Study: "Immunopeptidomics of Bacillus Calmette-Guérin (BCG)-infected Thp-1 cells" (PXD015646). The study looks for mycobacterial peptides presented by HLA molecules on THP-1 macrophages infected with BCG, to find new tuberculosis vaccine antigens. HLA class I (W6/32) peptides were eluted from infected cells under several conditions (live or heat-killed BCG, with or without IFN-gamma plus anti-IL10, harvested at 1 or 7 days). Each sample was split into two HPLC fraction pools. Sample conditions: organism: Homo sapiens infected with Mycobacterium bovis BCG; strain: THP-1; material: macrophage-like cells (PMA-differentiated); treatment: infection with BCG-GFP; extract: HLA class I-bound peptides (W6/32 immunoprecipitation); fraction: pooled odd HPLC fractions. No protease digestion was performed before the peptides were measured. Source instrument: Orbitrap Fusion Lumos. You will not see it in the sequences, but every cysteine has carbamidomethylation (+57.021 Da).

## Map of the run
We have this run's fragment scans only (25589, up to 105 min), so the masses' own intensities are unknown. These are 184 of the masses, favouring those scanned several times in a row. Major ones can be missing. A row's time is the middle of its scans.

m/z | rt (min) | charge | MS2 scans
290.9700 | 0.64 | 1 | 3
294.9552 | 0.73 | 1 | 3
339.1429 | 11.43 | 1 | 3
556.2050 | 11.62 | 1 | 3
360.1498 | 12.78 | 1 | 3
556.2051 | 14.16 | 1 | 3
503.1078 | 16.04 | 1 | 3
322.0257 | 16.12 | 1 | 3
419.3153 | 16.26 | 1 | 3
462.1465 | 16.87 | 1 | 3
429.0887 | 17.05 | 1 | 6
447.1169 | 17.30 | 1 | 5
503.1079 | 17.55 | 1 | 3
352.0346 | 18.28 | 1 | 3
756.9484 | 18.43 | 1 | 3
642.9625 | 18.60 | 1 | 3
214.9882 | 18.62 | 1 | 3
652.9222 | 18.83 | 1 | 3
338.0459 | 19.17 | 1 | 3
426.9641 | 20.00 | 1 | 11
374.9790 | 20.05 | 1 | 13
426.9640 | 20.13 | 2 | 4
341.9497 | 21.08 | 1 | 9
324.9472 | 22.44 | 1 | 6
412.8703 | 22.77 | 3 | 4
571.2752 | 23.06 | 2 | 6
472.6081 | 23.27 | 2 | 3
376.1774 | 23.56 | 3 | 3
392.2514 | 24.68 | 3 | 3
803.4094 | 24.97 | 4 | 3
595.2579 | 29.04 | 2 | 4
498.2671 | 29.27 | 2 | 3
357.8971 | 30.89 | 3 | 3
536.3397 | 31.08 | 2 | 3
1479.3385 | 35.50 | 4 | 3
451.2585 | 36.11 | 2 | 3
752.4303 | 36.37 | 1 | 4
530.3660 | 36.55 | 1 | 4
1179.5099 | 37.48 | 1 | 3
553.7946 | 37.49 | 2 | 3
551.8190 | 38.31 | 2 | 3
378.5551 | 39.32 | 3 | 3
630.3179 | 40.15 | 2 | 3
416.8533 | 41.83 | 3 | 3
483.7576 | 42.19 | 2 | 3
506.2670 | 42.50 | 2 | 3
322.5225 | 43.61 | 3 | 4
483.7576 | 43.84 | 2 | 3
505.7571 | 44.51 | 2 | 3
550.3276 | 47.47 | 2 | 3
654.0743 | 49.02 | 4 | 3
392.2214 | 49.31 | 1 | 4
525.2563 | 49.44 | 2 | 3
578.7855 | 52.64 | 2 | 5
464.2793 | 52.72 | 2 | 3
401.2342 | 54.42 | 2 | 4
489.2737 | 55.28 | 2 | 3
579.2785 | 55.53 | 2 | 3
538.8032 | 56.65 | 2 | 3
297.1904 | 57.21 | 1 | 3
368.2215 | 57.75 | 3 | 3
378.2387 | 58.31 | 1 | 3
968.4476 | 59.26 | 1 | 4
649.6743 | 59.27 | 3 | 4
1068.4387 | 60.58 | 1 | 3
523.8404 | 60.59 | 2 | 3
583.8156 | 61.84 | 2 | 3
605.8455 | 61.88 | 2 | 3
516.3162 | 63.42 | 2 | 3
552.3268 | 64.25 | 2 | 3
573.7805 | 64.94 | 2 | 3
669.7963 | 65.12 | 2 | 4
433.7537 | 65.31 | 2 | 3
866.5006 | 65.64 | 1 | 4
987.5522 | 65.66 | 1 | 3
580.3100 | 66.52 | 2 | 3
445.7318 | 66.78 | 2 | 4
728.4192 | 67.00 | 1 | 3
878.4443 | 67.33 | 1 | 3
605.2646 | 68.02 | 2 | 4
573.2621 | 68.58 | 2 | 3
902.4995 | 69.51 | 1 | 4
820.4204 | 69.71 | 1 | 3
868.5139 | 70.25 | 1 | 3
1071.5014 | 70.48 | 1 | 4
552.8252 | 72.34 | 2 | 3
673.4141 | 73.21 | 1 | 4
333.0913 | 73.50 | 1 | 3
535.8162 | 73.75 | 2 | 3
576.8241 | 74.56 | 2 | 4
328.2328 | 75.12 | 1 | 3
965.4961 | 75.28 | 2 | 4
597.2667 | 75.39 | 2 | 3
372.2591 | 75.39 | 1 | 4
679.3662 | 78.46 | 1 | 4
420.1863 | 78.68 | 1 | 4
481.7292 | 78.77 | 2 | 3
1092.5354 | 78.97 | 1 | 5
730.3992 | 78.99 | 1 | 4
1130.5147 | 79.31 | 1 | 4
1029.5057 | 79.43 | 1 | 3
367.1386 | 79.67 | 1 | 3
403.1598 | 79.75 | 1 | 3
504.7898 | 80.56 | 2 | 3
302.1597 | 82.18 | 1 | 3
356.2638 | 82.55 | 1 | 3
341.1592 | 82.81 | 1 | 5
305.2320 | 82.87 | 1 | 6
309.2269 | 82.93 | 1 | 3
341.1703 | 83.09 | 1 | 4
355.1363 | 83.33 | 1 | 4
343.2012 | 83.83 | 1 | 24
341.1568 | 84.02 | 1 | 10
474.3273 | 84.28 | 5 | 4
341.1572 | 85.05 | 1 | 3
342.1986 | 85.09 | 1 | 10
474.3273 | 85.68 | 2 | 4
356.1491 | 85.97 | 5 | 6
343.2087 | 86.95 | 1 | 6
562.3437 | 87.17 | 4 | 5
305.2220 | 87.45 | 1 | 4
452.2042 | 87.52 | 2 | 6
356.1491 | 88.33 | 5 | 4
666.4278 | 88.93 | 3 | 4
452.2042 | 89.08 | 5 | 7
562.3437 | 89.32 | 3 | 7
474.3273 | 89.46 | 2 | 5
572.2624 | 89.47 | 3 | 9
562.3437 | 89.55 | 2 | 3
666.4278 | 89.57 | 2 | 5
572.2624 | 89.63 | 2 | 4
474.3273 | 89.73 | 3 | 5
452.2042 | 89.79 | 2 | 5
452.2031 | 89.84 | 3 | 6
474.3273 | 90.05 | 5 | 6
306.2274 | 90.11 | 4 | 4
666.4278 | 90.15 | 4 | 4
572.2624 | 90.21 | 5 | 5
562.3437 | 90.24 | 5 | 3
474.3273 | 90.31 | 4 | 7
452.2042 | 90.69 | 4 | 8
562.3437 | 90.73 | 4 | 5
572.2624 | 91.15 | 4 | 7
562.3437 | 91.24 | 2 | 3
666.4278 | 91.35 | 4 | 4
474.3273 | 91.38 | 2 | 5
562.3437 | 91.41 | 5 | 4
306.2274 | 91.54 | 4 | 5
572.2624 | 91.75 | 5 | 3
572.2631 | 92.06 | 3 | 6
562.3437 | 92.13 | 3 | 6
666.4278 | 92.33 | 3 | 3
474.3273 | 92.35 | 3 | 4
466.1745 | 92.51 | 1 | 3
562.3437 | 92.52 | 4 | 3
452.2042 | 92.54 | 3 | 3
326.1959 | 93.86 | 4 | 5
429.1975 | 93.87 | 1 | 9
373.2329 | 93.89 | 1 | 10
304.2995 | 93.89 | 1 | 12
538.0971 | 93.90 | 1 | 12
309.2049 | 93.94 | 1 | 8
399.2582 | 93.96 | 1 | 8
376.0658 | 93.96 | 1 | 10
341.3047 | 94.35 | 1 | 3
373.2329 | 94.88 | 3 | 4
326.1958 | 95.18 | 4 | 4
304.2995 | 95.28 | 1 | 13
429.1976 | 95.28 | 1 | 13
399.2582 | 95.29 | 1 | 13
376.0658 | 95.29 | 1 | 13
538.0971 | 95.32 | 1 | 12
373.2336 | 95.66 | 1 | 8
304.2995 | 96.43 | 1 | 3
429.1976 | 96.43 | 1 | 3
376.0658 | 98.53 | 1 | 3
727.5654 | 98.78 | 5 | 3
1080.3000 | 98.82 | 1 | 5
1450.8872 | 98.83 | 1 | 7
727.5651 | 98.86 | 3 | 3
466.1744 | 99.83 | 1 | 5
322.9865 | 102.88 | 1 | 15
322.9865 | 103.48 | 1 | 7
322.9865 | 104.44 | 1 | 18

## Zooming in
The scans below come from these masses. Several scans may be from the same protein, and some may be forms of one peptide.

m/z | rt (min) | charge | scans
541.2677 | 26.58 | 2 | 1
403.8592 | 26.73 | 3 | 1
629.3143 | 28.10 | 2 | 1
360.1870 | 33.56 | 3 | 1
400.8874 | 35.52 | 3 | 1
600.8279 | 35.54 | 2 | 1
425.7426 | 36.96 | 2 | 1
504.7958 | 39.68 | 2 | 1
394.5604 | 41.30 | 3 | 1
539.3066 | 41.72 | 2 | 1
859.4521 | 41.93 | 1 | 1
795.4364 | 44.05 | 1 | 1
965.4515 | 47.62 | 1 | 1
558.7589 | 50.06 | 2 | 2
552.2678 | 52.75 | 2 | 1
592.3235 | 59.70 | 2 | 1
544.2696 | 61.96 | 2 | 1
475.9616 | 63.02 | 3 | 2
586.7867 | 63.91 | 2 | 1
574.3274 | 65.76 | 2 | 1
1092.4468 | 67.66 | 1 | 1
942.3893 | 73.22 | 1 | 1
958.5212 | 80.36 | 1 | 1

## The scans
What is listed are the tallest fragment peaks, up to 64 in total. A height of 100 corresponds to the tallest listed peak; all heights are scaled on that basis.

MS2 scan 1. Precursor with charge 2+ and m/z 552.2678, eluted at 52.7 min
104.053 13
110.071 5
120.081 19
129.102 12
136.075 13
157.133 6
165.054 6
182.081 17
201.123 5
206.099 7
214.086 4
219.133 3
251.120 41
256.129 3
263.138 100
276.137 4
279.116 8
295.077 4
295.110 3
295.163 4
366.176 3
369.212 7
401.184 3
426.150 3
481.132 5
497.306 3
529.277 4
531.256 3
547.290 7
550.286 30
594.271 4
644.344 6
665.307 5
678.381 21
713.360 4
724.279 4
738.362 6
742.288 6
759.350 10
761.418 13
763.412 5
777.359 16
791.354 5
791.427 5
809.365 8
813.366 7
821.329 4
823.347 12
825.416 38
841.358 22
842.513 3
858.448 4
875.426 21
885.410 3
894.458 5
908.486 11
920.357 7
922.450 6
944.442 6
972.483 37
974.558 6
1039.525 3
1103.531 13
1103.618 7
Proposed peptides:
1) MFM(ox)KPGTLY - confident
Fragment ions:
251.12,a(2)
825.42,y(7)
972.48,y(8)
550.29,y(5)
678.38,y(6)
120.08,immonium F
182.08,y(1)
136.08,immonium Y
104.05,immonium M
761.42,y(7)-CH4SO
908.49,y(8)-CH4SO
809.37,b(7)
279.12,b(2)
369.21,int(PGTL)
922.45,b(8)
894.46,a(8)
791.35,b(7)-H2O
295.16,y(2)
858.45,b(8)-CH4SO
426.15,b(3)
256.13,int(PGT)

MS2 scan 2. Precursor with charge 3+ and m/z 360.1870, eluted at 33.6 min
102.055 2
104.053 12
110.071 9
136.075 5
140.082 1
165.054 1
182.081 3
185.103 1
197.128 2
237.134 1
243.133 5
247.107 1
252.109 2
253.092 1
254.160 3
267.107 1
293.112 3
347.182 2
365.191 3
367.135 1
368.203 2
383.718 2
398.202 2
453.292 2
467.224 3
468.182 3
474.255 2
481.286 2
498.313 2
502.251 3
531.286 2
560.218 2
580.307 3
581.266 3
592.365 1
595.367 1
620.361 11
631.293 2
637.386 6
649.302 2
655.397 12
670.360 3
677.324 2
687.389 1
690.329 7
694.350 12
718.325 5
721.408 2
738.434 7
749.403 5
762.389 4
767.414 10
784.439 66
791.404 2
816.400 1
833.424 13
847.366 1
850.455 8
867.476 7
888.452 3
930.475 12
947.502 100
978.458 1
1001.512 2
Proposed peptides:
1) MPRNLREY - confident
Fragment ions:
947.50,y(7)
833.42,y(6)-NH3
930.48,y(7)-NH3
694.35,y(5)
104.05,immonium M
850.46,y(6)
637.39,int(PRNLR)
136.08,immonium Y
293.11,y(2)-H2O
467.22,y(3)
254.16,int(PR)
182.08,y(1)
580.31,y(4)
102.06,immonium E
481.29,int(PRNL)
368.20,int(PRN)
677.32,y(5)-NH3
474.26,y(7)^2

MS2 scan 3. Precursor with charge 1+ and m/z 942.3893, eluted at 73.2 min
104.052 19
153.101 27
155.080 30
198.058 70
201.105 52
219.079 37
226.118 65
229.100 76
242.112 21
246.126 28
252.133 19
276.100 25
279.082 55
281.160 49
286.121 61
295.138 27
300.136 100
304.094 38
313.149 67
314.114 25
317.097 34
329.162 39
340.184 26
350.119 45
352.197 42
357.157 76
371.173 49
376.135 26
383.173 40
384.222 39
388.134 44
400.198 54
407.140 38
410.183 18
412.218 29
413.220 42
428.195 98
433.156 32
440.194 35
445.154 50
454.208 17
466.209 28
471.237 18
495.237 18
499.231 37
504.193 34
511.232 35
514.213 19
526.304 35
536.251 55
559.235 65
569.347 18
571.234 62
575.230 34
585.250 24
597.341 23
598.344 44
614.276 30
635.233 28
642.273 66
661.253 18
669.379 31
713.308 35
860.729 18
Proposed peptides:
1) MM(ox)AGPMAAF - likely
2) M(ox)MAGPMAAF - unlikely
Fragment ions under the best match:
642.27,b(7)-CH4SO
571.23,b(6)-CH4SO
286.12,b(3)-CH4SO
536.25,y(5)
279.08,b(2)
350.12,b(3)
407.14,b(4)
440.19,b(5)-CH4SO
713.31,b(8)-CH4SO
504.19,b(5)
635.23,b(6)
104.05,immonium M

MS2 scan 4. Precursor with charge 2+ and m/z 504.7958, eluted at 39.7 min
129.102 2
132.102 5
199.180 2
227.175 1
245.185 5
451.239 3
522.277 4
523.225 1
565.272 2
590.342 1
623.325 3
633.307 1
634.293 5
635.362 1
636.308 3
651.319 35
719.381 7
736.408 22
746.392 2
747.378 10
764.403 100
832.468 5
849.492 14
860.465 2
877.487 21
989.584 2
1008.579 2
Proposed peptides:
1) KANHAELIL - confident
Fragment ions:
764.40,b(7)
651.32,b(6)
736.41,a(7)
877.49,b(8)
849.49,a(8)
747.38,b(7)-NH3
245.19,y(2)
132.10,y(1)
634.29,b(6)-NH3
522.28,b(5)
451.24,b(4)
623.33,a(6)
860.47,b(8)-NH3
746.39,b(7)-H2O
1008.58,prec
227.18,y(2)-H2O
633.31,b(6)-H2O

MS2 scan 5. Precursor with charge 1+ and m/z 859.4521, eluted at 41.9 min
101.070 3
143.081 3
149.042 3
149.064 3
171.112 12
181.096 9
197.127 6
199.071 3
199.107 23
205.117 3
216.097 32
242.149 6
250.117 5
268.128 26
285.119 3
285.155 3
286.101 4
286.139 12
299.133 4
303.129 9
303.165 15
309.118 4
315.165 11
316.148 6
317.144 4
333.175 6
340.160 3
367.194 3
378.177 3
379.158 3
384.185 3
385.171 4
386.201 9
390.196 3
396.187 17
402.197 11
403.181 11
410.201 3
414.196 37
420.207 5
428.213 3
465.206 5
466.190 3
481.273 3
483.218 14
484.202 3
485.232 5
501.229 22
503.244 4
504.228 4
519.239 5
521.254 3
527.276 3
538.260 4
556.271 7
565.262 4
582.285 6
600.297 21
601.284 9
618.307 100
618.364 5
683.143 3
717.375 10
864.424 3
Proposed peptides:
1) AAVPTSQSV - confident
Fragment ions:
618.31,y(6)
414.20,int(PTSQ)
268.13,int(PTS-H2O)
501.23,int(PTSQS)
600.30,y(6)-H2O
286.14,int(PTS)
315.17,y(3)-H2O
402.20,y(4)-H2O
403.18,y(4)-NH3
717.38,y(7)
601.28,y(6)-NH3
303.13,int(SQS)
242.15,b(3)
333.18,y(3)
420.21,y(4)
317.14,int(TSQ)
299.13,int(TSQ-H2O)
503.24,y(5)-H2O
504.23,y(5)-NH3
205.12,y(2)
285.12,int(SQS-H2O)
143.08,b(2)
527.28,b(6)
101.07,immonium Q
521.25,y(5)

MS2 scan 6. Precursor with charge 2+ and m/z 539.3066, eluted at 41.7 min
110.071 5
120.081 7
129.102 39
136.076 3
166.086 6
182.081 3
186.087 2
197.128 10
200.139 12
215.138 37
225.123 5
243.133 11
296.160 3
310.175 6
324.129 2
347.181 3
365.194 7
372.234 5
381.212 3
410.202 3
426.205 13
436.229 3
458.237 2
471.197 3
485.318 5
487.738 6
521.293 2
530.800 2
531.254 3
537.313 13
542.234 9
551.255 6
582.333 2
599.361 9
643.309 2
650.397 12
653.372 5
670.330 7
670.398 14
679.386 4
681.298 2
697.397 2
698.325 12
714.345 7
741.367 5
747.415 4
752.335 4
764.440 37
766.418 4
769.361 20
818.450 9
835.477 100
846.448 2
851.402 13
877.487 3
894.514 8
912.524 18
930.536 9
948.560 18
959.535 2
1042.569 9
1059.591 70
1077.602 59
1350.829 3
Proposed peptides:
1) ELANIRSKF - confident
Fragment ions:
835.48,y(7)
1077.60,prec
764.44,y(6)
215.14,a(2)
912.52,b(8)
948.56,y(8)
537.31,y(4)
650.40,y(5)
243.13,b(2)
818.45,y(7)-NH3
894.51,b(8)-H2O
120.08,immonium F
166.09,y(1)
485.32,int(IRSK)
372.23,int(RSK)
225.12,b(2)-H2O
747.42,y(6)-NH3
766.42,b(7)-H2O
679.39,b(6)-H2O
381.21,y(3)
410.20,b(4)-H2O
296.16,b(3)-H2O
186.09,int(AN)
697.40,b(6)
Probable co-eluting peptide: NLHADFAKY [z=2] - y(1) 182.08, y(2) 310.18, b(3) 365.19, b(4) 436.23, b(5) 551.26, y(5) 643.31, b(6) 698.33, y(6) 714.35, b(7) 769.36, y(7) 851.40

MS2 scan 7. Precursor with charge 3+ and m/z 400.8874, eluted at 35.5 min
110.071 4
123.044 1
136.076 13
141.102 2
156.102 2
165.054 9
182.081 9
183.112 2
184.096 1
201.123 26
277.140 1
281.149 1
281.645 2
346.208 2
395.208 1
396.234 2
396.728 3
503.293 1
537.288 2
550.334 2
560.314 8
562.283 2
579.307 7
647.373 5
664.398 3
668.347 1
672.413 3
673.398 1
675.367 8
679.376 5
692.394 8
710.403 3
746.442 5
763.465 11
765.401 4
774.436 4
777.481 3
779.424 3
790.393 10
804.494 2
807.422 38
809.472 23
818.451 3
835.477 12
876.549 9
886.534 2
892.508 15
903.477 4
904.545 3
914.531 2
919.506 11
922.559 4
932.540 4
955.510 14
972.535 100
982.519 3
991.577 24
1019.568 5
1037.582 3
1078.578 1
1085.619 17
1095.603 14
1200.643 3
Proposed peptides:
1) DLHRERIVY - confident
Fragment ions:
972.54,y(7)
807.42,b(6)
201.12,a(2)
991.58,a(8)
1085.62,y(8)
955.51,y(7)-NH3
136.08,immonium Y
835.48,y(6)
790.39,b(6)-NH3
182.08,y(1)
579.31,int(HRER)
1019.57,b(8)
679.38,y(5)
110.07,immonium H
903.48,b(7)-NH3
779.42,a(6)
1200.64,prec
818.45,y(6)-NH3
550.33,y(4)
395.21,prec-NH3^3
281.15,y(2)

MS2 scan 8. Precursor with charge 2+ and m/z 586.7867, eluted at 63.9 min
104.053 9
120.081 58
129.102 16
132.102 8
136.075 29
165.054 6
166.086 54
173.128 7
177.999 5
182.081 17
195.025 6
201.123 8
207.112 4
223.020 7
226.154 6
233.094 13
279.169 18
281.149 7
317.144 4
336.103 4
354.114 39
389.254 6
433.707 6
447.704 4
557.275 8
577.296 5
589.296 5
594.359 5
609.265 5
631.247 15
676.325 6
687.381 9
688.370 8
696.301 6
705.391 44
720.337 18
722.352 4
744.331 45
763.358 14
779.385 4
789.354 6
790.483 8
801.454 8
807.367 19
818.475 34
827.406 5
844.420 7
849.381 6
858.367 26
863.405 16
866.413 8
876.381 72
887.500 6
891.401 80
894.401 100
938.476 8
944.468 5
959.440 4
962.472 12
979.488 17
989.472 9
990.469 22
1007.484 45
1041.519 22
Proposed peptides:
1) MPKAEYSSLF - confident
Fragment ions:
894.40,b(8)
120.08,immonium F
166.09,y(1)
1007.48,b(9)
136.08,immonium Y
1041.52,y(9)
807.37,b(7)
279.17,y(2)
720.34,b(6)
979.49,a(9)
104.05,immonium M
989.47,b(9)-H2O
201.12,int(SL)
557.28,b(5)
173.13,int(SL-CO)
789.35,b(7)-H2O
226.15,int(PK)
676.33,int(PKAEYS)
589.30,int(PKAEY)
944.47,y(8)
447.70,b(8)^2
Probable co-eluting peptide: M(ox)PRDDIFVY [z=2] - y(1) 182.08, y(2) 281.15, b(5) 631.25, b(6) 744.33, b(7) 891.40, b(8) 990.47

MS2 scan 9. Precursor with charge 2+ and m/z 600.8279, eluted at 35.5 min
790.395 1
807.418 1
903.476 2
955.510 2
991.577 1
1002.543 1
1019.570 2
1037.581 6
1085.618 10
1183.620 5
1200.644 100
The same neutral mass as scan 7, in a different charge state and at about the same time. Shared peaks include scan 7's b(6), b(8) and y(8).
Proposed peptides:
1) DLHRERIVY - probable
Fragment ions:
1200.64,prec
1085.62,y(8)
1019.57,b(8)
903.48,b(7)-NH3
955.51,y(7)-NH3
1002.54,b(8)-NH3
807.42,b(6)
991.58,a(8)
790.40,b(6)-NH3

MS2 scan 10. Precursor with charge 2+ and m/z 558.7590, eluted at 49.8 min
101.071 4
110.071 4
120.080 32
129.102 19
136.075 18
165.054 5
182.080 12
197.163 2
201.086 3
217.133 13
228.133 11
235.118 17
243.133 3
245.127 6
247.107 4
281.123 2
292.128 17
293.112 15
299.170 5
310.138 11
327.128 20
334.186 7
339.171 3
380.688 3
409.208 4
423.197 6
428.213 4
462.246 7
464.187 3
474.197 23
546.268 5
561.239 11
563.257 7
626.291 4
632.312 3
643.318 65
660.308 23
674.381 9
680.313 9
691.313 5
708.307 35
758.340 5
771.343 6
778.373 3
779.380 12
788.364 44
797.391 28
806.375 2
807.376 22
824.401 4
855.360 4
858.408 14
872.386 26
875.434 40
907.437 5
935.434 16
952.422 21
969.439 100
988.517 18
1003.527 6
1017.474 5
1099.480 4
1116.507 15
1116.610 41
Proposed peptides:
1) FPNDPHVQY - confident
Fragment ions:
969.44,y(8)
643.32,y(5)
708.31,b(6)
120.08,immonium F
872.39,y(7)
474.20,b(4)
660.31,int(PNDPHV)
807.38,b(7)
327.13,int(PND)
136.08,immonium Y
292.13,y(2)-H2O
235.12,int(PH)
935.43,b(8)
293.11,y(2)-NH3
1116.51,prec
217.13,a(2)
182.08,y(1)
779.38,a(7)
561.24,int(PNDPH)
310.14,y(2)
228.13,int(VQ)
680.31,a(6)
462.25,int(PHVQ)
334.19,int(PHV)
245.13,b(2)
758.34,y(6)
546.27,y(4)
907.44,a(8)
110.07,immonium H
855.36,y(7)-NH3
626.29,y(5)-NH3
101.07,immonium Q
409.21,y(3)
464.19,int(NDPH)

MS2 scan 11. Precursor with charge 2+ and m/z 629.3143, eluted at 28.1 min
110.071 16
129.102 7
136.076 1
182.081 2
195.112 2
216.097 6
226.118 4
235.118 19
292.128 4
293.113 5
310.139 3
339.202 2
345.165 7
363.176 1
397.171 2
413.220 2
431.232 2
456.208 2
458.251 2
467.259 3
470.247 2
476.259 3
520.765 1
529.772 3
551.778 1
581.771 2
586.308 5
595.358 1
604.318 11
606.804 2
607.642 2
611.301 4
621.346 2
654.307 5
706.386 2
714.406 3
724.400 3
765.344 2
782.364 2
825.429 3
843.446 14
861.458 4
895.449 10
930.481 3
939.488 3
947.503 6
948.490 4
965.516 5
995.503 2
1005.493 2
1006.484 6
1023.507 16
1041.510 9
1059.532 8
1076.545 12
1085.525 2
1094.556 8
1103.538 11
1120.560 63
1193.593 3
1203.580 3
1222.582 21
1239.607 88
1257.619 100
Proposed peptides:
1) HPQIQKESQY - confident
Fragment ions:
1257.62,prec
1120.56,y(9)
235.12,b(2)
1023.51,y(8)
110.07,immonium H
843.45,b(7)-H2O
1076.55,b(9)
604.32,b(5)
1103.54,y(9)-NH3
895.45,y(7)
345.17,b(3)-H2O
1006.48,y(8)-NH3
216.10,int(SQ)
654.31,y(5)
586.31,b(5)-H2O
293.11,y(2)-NH3
292.13,y(2)-H2O
226.12,int(PQ)
948.49,b(8)
861.46,b(7)
529.77,b(9)-H2O^2
930.48,b(8)-H2O
724.40,int(PQIQKE)
714.41,b(6)-H2O
476.26,b(4)
310.14,y(2)
467.26,int(PQIQ)
782.36,y(6)
1005.49,y(8)-H2O
182.08,y(1)
397.17,y(3)
339.20,int(PQI)
458.25,b(4)-H2O
431.23,b(7)^2
765.34,y(6)-NH3
136.08,immonium Y
595.36,int(PQIQK)
551.78,y(9)-H2O^2
363.18,b(3)

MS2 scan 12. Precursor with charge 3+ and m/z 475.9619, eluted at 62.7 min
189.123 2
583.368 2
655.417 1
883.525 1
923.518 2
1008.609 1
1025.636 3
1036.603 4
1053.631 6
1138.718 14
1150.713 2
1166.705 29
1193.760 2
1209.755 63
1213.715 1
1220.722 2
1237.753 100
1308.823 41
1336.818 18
Proposed peptides:
1) VLFRGGPRGLLAVA - probable
Fragment ions:
1237.75,b(12)
1209.76,a(12)
1308.82,a(13)
1166.71,b(11)
1336.82,b(13)
1138.72,a(11)
1053.63,b(10)
1036.60,b(10)-NH3
1025.64,a(10)
923.52,b(9)-NH3
1220.72,b(12)-NH3
189.12,y(2)
883.53,b(8)
1213.72,y(12)

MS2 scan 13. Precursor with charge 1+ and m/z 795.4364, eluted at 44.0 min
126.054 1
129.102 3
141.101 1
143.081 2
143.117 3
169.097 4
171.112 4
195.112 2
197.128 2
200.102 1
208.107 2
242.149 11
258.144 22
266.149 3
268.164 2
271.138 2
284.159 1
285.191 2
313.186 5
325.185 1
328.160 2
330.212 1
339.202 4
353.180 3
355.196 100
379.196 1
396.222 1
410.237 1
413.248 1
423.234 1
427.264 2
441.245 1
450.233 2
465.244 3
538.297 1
Proposed peptides:
1) GLAAQPPAA - probable
2) LGAAQPAPA - unlikely
Fragment ions under the best match:
355.20,y(4)
258.14,y(3)
242.15,b(3)
313.19,b(4)
171.11,b(2)
169.10,int(PA)
266.15,int(PPA)
143.12,a(2)
285.19,a(4)
271.14,int(AAQ)
143.08,y(2)-H2O
195.11,int(PP)
441.25,b(5)
200.10,int(AQ)
538.30,b(6)
141.10,int(PA-CO)
423.23,b(5)-H2O
413.25,a(5)

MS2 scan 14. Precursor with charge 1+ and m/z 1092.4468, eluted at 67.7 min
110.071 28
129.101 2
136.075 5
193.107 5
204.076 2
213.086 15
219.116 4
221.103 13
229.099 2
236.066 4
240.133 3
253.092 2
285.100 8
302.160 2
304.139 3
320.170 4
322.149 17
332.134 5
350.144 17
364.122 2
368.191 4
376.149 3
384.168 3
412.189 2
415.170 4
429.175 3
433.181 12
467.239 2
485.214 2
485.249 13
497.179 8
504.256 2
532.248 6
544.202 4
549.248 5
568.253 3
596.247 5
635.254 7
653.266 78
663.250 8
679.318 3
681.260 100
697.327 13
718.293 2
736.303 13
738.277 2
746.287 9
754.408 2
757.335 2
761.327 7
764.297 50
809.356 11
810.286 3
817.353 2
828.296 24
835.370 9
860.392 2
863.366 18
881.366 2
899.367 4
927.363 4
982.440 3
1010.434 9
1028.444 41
Proposed peptides:
1) (pyro)-QGYPDHM(ox)VF - confident
Fragment ions:
681.26,b(6)
653.27,a(6)
764.30,b(7)-CH4SO
1028.44,prec-CH4SO
110.07,immonium H
828.30,b(7)
863.37,b(8)-CH4SO
350.14,int(PDH)
697.33,y(6)-CH4SO
485.25,y(4)-CH4SO
497.18,int(PDHM(ox))
663.25,b(6)-H2O
761.33,y(6)
549.25,y(4)
596.25,int(PDHM(ox)V)
136.08,immonium Y
544.20,b(5)
927.36,b(8)
899.37,a(8)
810.29,b(7)-H2O
384.17,int(HM(ox)V)
429.18,b(4)
376.15,int(YPD)
860.39,y(7)-CH4SO
412.19,y(3)

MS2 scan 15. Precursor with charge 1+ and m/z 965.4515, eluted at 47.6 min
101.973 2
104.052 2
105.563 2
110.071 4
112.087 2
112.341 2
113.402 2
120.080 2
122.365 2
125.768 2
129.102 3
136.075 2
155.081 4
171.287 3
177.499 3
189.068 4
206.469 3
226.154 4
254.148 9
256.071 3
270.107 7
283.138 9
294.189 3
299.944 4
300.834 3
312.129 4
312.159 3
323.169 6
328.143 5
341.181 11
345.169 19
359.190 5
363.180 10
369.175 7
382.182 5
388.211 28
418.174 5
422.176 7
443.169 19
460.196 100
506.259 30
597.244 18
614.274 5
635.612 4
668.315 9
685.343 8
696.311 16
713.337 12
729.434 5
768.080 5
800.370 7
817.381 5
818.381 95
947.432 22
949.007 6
Proposed peptides:
1) MGRDPGVSF - confident
Fragment ions:
460.20,b(4)
506.26,y(5)
947.43,prec-H2O
345.17,b(3)
443.17,b(4)-NH3
597.24,b(6)-NH3
696.31,b(7)-NH3
713.34,b(7)
341.18,int(PGVS)
254.15,int(PGV)
685.34,a(7)
800.37,b(8)
369.18,int(DPGV)
270.11,int(DPG)
817.38,y(8)-NH3
614.27,b(6)
189.07,b(2)
155.08,int(PG)
120.08,immonium F
112.09,immonium R-NH3
104.05,immonium M

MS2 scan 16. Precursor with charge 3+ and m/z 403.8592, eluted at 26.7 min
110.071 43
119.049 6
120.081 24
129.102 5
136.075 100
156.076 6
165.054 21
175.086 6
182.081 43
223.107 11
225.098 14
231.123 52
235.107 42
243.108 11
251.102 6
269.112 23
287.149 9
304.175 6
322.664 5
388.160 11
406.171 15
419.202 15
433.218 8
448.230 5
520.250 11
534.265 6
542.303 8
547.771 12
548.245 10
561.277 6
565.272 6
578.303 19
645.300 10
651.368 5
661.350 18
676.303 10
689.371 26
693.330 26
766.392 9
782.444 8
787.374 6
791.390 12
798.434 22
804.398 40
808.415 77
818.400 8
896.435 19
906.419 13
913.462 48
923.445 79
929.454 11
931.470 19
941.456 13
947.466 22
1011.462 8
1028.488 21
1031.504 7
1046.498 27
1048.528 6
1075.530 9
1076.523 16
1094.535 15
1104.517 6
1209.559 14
Proposed peptides:
1) DFREQKHSY - confident
Fragment ions:
136.08,immonium Y
923.45,b(7)-H2O
913.46,a(7)
182.08,y(1)
110.07,immonium H
235.11,a(2)
804.40,b(6)
120.08,immonium F
269.11,y(2)
947.47,y(7)
1028.49,b(8)
1076.52,y(8)-H2O
1094.54,y(8)
419.20,b(3)
406.17,y(3)
225.10,int(HS)
1209.56,prec
941.46,b(7)
547.77,y(8)^2
520.25,a(4)
388.16,y(3)-H2O
929.45,y(7)-H2O
548.25,b(4)
645.30,y(5)-NH3
676.30,b(5)
433.22,int(FRE)
1011.46,b(8)-NH3
542.30,int(REQK)
304.18,int(FR)
561.28,int(FREQ)
251.10,y(2)-H2O
534.27,y(4)
787.37,b(6)-NH3
322.66,y(5)-H2O^2

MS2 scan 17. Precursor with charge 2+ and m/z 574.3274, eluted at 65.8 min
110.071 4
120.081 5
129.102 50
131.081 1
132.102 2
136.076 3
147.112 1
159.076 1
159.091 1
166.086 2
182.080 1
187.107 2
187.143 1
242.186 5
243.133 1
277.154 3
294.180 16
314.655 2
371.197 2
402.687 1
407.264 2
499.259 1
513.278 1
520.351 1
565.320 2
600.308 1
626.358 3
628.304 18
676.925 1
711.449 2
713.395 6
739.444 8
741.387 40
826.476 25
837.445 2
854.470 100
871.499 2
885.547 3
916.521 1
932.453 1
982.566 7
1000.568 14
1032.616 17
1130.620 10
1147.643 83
Proposed peptides:
1) DVRQELLKF - confident
Fragment ions:
854.47,b(7)
1147.64,prec
741.39,b(6)
826.48,a(7)
628.30,b(5)
1032.62,y(8)
294.18,y(2)
982.57,b(8)
713.40,a(6)
120.08,immonium F
242.19,int(LK)
277.15,y(2)-NH3
407.26,y(3)
166.09,y(1)
187.11,a(2)
565.32,prec-H2O^2
837.45,b(7)-NH3
314.66,b(5)^2
600.31,a(5)
513.28,int(VRQE)
520.35,y(4)
243.13,int(EL)
499.26,b(4)
916.52,y(7)-NH3

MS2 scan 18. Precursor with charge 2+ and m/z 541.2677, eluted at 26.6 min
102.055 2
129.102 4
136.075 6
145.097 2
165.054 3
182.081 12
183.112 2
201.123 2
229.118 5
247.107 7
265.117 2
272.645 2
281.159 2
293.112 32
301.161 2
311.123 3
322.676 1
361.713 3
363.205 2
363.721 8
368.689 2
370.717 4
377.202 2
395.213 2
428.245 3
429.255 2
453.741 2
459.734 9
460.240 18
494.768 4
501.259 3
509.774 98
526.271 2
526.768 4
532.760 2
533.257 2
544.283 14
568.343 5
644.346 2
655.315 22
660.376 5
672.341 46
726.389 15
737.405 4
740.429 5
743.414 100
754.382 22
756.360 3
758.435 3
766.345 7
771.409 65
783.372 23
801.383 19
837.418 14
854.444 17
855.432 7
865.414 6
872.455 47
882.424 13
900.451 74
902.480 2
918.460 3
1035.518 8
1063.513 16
Proposed peptides:
1) SGRKDQVEY - confident
Fragment ions:
743.41,a(7)
900.45,b(8)
771.41,b(7)
872.46,a(8)
672.34,b(6)
293.11,y(2)-H2O
754.38,b(7)-NH3
655.32,b(6)-NH3
544.28,b(5)
182.08,y(1)
136.08,immonium Y
311.12,y(2)
644.35,a(6)
377.20,b(7)-H2O^2
526.27,b(5)-H2O
301.16,b(3)
429.26,b(4)
272.65,b(5)^2
102.06,immonium E

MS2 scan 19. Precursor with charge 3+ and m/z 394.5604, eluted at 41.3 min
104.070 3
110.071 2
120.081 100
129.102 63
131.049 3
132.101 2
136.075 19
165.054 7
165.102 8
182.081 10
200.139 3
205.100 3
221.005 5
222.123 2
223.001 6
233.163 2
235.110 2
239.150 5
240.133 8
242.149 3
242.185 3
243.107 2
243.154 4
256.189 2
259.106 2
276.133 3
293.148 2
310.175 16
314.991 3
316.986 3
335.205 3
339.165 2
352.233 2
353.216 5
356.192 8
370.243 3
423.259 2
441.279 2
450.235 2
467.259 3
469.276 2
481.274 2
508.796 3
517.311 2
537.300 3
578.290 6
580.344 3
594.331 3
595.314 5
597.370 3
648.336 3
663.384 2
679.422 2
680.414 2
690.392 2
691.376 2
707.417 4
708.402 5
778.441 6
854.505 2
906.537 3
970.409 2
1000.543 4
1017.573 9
Proposed peptides:
1) FQKLQNIKY - confident
Fragment ions:
120.08,immonium F
136.08,immonium Y
310.18,y(2)
182.08,y(1)
1017.57,y(8)-NH3
356.19,int(LQN)
778.44,y(6)
242.19,int(KL)
276.13,b(2)
370.24,int(QKL)
906.54,y(7)
648.34,y(5)-NH3
242.15,int(LQ)
537.30,y(4)
243.11,int(QN)
517.31,b(4)
293.15,y(2)-NH3
469.28,int(LQNI)
259.11,b(2)-NH3
423.26,y(3)

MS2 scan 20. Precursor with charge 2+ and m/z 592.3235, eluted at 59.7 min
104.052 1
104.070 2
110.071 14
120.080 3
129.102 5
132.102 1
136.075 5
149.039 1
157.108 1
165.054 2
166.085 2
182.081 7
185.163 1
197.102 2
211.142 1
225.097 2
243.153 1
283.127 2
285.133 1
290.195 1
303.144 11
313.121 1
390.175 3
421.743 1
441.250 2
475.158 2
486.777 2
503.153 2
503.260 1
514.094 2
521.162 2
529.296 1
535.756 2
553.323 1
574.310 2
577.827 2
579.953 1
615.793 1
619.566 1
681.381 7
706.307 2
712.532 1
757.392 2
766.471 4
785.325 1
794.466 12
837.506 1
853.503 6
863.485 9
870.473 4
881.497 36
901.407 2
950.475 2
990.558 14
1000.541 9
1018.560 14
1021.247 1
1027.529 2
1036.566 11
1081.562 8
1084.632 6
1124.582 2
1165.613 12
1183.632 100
Proposed peptides:
1) RPIWQLSHF - confident
Fragment ions:
1183.63,prec
881.50,b(7)
1018.56,b(8)
110.07,immonium H
990.56,a(8)
794.47,b(6)
303.14,y(2)
863.49,b(7)-H2O
1000.54,b(8)-H2O
681.38,b(5)
853.50,a(7)
766.47,a(6)
120.08,immonium F
390.18,y(3)
1027.53,y(8)
166.09,y(1)
441.25,b(7)^2
553.32,b(4)
503.26,y(4)
285.13,y(2)-H2O

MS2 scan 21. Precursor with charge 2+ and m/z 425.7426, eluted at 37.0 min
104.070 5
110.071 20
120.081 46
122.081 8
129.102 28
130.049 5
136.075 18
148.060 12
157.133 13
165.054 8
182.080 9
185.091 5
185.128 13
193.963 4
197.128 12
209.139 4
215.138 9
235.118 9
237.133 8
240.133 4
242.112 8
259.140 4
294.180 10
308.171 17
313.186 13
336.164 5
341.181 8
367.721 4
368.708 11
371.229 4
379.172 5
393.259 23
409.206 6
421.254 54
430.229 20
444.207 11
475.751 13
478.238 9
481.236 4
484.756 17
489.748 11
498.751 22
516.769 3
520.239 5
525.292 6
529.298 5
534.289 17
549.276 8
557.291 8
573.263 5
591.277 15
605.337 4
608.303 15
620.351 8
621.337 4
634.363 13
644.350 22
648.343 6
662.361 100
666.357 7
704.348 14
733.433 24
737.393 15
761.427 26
Proposed peptides:
1) LAVHPSGVA - probable
Fragment ions:
662.36,b(7)
421.25,b(4)
761.43,b(8)
733.43,a(8)
393.26,a(4)
644.35,b(7)-H2O
430.23,y(5)
110.07,immonium H
308.17,int(AVH)
737.39,y(8)
634.36,a(7)
157.13,a(2)
185.13,b(2)
341.18,int(PSGV)
549.28,y(6)-H2O
242.11,int(PSG)
666.36,y(7)
648.34,y(7)-H2O
379.17,int(HPSG)
605.34,b(6)

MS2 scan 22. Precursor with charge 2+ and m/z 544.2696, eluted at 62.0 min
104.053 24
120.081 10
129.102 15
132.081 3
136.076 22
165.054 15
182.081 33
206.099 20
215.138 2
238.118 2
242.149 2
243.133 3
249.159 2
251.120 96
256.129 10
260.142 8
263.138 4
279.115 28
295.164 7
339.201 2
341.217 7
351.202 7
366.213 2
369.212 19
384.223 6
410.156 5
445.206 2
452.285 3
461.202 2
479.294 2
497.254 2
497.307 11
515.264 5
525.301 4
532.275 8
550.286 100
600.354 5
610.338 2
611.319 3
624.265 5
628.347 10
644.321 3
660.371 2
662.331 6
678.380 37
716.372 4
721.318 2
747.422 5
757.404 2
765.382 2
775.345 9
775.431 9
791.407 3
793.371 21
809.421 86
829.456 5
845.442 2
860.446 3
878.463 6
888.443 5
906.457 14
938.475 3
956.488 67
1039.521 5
Relative to scan 1, the neutral mass is about 16.00 Da lighter. The peaks in common include that scan's b(2), y(1), y(2), y(5) and y(6). Shifted by that mass: that scan's b(3) to 410.16, b(7) to 793.37, b(8) to 906.46, y(7) to 809.42, y(8) to 956.49.
Proposed peptides:
1) MFMKPGTLY - confident
Fragment ions:
550.29,y(5)
251.12,a(2)
809.42,y(7)
956.49,y(8)
678.38,y(6)
182.08,y(1)
279.12,b(2)
104.05,immonium M
136.08,immonium Y
793.37,b(7)
369.21,int(PGTL)
906.46,b(8)
256.13,int(PGT)
120.08,immonium F
532.28,y(5)-H2O
260.14,int(MK)
295.16,y(2)
878.46,a(8)
384.22,int(KPGT)
888.44,b(8)-H2O
410.16,b(3)
791.41,y(7)-H2O
938.48,y(8)-H2O
660.37,y(6)-H2O
238.12,int(PGT-H2O)
215.14,int(TL)

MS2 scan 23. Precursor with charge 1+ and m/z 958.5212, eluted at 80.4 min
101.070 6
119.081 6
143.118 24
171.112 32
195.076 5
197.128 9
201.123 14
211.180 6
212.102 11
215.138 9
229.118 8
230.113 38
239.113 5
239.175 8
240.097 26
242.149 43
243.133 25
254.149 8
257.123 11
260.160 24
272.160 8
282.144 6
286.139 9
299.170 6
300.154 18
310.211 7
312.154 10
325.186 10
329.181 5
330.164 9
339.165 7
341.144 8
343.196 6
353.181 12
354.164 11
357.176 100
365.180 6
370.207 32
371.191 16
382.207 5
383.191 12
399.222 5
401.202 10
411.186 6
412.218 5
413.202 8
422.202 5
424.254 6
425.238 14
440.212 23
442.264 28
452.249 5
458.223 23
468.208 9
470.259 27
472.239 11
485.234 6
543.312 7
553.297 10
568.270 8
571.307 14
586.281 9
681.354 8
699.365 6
Proposed peptides:
1) GLADITQQL - confident
Fragment ions:
357.18,b(4)
242.15,b(3)
171.11,b(2)
370.21,y(3)-H2O
442.26,a(5)
470.26,b(5)
260.16,y(2)
143.12,a(2)
458.22,int(DITQ)
300.15,int(LAD)
571.31,b(6)
472.24,y(4)-NH3
325.19,int(ITQ-H2O)
553.30,b(6)-H2O
401.20,int(ADIT)
312.15,int(DIT-H2O)
330.16,int(DIT)
681.35,b(7)-H2O
339.17,b(4)-H2O
543.31,a(6)
101.07,immonium Q
343.20,int(ITQ)
699.37,b(7)
452.25,b(5)-H2O
329.18,a(4)

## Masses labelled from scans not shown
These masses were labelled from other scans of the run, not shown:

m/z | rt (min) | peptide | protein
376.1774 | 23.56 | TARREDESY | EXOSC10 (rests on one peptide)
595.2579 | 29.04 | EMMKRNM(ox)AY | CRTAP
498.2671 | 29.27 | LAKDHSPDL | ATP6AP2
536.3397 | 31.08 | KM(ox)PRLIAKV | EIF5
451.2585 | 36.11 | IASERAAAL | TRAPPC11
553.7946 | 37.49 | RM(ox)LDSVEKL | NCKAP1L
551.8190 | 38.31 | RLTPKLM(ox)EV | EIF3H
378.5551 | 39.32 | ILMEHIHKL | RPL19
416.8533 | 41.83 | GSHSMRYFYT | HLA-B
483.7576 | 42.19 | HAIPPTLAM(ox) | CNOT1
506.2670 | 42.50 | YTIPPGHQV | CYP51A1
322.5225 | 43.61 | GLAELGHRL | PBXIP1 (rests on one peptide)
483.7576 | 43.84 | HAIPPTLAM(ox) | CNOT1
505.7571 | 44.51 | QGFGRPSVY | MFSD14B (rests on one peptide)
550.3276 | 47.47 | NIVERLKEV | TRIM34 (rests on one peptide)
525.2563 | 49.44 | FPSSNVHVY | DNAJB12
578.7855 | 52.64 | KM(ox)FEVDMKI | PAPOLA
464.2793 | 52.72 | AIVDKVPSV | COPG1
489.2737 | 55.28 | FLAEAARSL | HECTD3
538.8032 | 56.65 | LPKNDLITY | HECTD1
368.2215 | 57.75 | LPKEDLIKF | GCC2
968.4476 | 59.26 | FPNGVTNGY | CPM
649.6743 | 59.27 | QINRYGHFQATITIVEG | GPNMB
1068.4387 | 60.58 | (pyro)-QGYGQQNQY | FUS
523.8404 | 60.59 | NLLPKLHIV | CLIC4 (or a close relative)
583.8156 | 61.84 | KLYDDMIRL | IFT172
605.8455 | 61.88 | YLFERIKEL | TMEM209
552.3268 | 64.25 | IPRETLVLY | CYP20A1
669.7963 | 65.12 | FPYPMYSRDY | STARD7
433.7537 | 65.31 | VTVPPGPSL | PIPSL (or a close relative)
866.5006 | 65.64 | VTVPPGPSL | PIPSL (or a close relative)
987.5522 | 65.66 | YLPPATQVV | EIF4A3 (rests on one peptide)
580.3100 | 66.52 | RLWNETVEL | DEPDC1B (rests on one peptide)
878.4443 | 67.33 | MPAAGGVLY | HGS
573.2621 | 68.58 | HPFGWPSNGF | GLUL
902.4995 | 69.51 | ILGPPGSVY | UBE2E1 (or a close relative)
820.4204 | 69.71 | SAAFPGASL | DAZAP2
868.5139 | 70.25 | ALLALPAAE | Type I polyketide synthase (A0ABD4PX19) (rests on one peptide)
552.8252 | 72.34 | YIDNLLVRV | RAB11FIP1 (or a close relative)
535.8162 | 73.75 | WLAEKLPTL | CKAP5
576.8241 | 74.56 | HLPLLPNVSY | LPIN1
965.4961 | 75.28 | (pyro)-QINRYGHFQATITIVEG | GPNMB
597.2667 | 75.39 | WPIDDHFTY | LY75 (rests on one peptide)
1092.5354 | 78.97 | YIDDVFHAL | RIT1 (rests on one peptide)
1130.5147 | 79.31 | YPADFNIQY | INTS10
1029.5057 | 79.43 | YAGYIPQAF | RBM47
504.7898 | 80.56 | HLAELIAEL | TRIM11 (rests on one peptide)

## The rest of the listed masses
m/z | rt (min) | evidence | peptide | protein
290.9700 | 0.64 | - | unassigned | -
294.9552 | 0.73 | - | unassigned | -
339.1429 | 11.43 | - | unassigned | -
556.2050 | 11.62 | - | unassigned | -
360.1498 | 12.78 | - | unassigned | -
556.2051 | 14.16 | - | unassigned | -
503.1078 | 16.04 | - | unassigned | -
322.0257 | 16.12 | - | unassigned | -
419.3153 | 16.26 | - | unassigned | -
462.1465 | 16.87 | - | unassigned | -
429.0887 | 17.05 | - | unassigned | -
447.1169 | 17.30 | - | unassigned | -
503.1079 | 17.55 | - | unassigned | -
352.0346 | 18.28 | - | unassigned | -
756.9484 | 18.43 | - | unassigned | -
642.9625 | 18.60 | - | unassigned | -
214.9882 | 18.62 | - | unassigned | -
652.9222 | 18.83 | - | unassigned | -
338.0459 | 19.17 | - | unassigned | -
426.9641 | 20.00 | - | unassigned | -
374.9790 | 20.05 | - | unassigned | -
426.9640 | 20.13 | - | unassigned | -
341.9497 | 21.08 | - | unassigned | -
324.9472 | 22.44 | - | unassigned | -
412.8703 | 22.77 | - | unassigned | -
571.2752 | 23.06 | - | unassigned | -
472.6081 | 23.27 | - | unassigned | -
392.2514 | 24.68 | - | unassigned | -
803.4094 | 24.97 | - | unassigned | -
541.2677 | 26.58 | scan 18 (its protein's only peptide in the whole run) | SGRKDQVEY | KPNA3 (rests on one peptide)
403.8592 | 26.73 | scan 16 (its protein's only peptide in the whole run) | DFREQKHSY | GTF3C2 (rests on one peptide)
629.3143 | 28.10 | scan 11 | HPQIQKESQY | APBB1IP
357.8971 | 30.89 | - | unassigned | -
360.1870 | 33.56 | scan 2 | MPRNLREY | SQLE
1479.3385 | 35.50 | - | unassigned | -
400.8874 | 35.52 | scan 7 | DLHRERIVY | GRK6
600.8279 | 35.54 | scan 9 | DLHRERIVY | GRK6
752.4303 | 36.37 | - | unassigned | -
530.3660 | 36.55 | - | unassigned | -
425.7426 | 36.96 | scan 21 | LAVHPSGVA | ISG15
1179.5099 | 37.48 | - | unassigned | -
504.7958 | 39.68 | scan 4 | KANHAELIL | SQLE
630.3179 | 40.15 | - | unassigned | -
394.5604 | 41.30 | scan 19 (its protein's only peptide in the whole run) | FQKLQNIKY | GEMIN5 (rests on one peptide)
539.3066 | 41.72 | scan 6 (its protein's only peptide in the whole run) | ELANIRSKF | AP2A2 (or a close relative) (rests on one peptide)
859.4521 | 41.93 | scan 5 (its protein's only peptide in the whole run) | AAVPTSQSV | ZHX1 (rests on one peptide)
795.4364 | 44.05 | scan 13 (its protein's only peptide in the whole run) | GLAAQPPAA | SAYSD1 (rests on one peptide)
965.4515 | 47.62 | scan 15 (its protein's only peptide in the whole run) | MGRDPGVSF | ZWINT (rests on one peptide)
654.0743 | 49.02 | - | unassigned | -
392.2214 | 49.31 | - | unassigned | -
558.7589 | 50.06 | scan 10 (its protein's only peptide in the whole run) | FPNDPHVQY | RASA2 (rests on one peptide)
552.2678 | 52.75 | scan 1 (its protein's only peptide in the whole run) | MFM(ox)KPGTLY | MPG (rests on one peptide)
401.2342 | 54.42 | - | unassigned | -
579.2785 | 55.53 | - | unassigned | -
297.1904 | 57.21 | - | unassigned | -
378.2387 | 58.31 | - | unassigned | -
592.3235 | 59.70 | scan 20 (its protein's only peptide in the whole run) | RPIWQLSHF | HMGCR (rests on one peptide)
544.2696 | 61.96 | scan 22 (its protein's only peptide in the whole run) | MFMKPGTLY | MPG (rests on one peptide)
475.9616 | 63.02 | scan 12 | VLFRGGPRGLLAVA | SSR1
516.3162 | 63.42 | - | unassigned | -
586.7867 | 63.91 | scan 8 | MPKAEYSSLF | DDX60
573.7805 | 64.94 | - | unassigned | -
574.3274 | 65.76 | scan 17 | DVRQELLKF | IDE
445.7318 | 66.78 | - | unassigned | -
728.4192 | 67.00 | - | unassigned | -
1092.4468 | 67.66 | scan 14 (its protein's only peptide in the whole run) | (pyro)-QGYPDHM(ox)VF | MYO18A (rests on one peptide)
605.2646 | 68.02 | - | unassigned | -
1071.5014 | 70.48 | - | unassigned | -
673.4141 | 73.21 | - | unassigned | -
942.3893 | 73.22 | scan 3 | MM(ox)AGPMAAF (site uncertain) | GLYR1
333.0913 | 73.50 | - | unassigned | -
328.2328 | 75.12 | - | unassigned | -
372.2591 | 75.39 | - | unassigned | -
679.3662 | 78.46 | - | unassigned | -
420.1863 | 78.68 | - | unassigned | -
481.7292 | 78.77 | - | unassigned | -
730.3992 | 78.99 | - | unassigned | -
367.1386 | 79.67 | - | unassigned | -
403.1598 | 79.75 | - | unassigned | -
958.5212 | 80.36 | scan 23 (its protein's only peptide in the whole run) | GLADITQQL | CDK12 (rests on one peptide)
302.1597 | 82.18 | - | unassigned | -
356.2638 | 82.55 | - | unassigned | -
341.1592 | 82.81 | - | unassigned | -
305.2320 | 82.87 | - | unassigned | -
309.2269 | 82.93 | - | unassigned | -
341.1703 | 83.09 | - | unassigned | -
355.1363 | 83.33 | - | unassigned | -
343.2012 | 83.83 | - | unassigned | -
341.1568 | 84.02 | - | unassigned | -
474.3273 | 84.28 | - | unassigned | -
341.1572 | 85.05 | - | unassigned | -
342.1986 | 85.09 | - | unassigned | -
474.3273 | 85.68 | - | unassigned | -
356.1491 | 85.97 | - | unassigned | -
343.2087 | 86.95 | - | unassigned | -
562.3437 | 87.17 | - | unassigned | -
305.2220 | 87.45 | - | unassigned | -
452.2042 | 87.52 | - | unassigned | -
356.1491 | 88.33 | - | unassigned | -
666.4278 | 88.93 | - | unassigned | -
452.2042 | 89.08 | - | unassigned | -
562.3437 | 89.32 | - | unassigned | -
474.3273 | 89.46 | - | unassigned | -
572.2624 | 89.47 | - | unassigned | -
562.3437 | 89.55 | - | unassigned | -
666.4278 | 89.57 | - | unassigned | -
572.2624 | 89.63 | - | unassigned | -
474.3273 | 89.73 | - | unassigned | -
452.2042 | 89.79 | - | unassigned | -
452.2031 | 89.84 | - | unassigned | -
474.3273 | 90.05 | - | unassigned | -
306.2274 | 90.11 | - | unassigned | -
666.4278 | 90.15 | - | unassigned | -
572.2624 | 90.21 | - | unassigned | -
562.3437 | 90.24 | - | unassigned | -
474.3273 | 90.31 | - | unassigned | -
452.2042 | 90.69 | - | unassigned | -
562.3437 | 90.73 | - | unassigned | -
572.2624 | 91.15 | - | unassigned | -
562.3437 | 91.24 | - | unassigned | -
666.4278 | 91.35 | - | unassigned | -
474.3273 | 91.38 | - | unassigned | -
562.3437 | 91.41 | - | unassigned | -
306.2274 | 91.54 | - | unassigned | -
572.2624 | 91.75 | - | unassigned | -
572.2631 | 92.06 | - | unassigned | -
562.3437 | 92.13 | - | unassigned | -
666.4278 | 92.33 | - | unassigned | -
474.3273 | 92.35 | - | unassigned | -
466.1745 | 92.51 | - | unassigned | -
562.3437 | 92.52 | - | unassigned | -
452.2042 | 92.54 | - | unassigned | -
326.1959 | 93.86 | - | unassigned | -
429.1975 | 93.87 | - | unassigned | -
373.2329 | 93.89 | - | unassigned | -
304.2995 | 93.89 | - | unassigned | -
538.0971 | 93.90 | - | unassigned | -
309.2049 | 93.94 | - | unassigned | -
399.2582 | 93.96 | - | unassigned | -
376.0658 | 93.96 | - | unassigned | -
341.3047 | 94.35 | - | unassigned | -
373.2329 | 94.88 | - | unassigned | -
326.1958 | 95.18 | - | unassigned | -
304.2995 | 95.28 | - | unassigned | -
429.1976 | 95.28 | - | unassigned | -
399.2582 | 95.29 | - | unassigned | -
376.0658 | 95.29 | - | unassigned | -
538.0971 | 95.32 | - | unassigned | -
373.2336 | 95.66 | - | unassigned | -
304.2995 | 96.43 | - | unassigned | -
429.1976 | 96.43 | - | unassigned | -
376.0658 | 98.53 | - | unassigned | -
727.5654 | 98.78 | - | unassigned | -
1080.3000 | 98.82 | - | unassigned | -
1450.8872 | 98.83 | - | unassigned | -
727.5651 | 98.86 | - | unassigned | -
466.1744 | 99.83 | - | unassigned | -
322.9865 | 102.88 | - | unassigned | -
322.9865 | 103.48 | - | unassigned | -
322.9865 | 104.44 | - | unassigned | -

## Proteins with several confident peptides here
- Scans 2 and 4: 2 peptides of Squalene monooxygenase (SQLE, Q14534, Homo sapiens). These scans cover residues 318-326 and 352-359 of its 574 residues.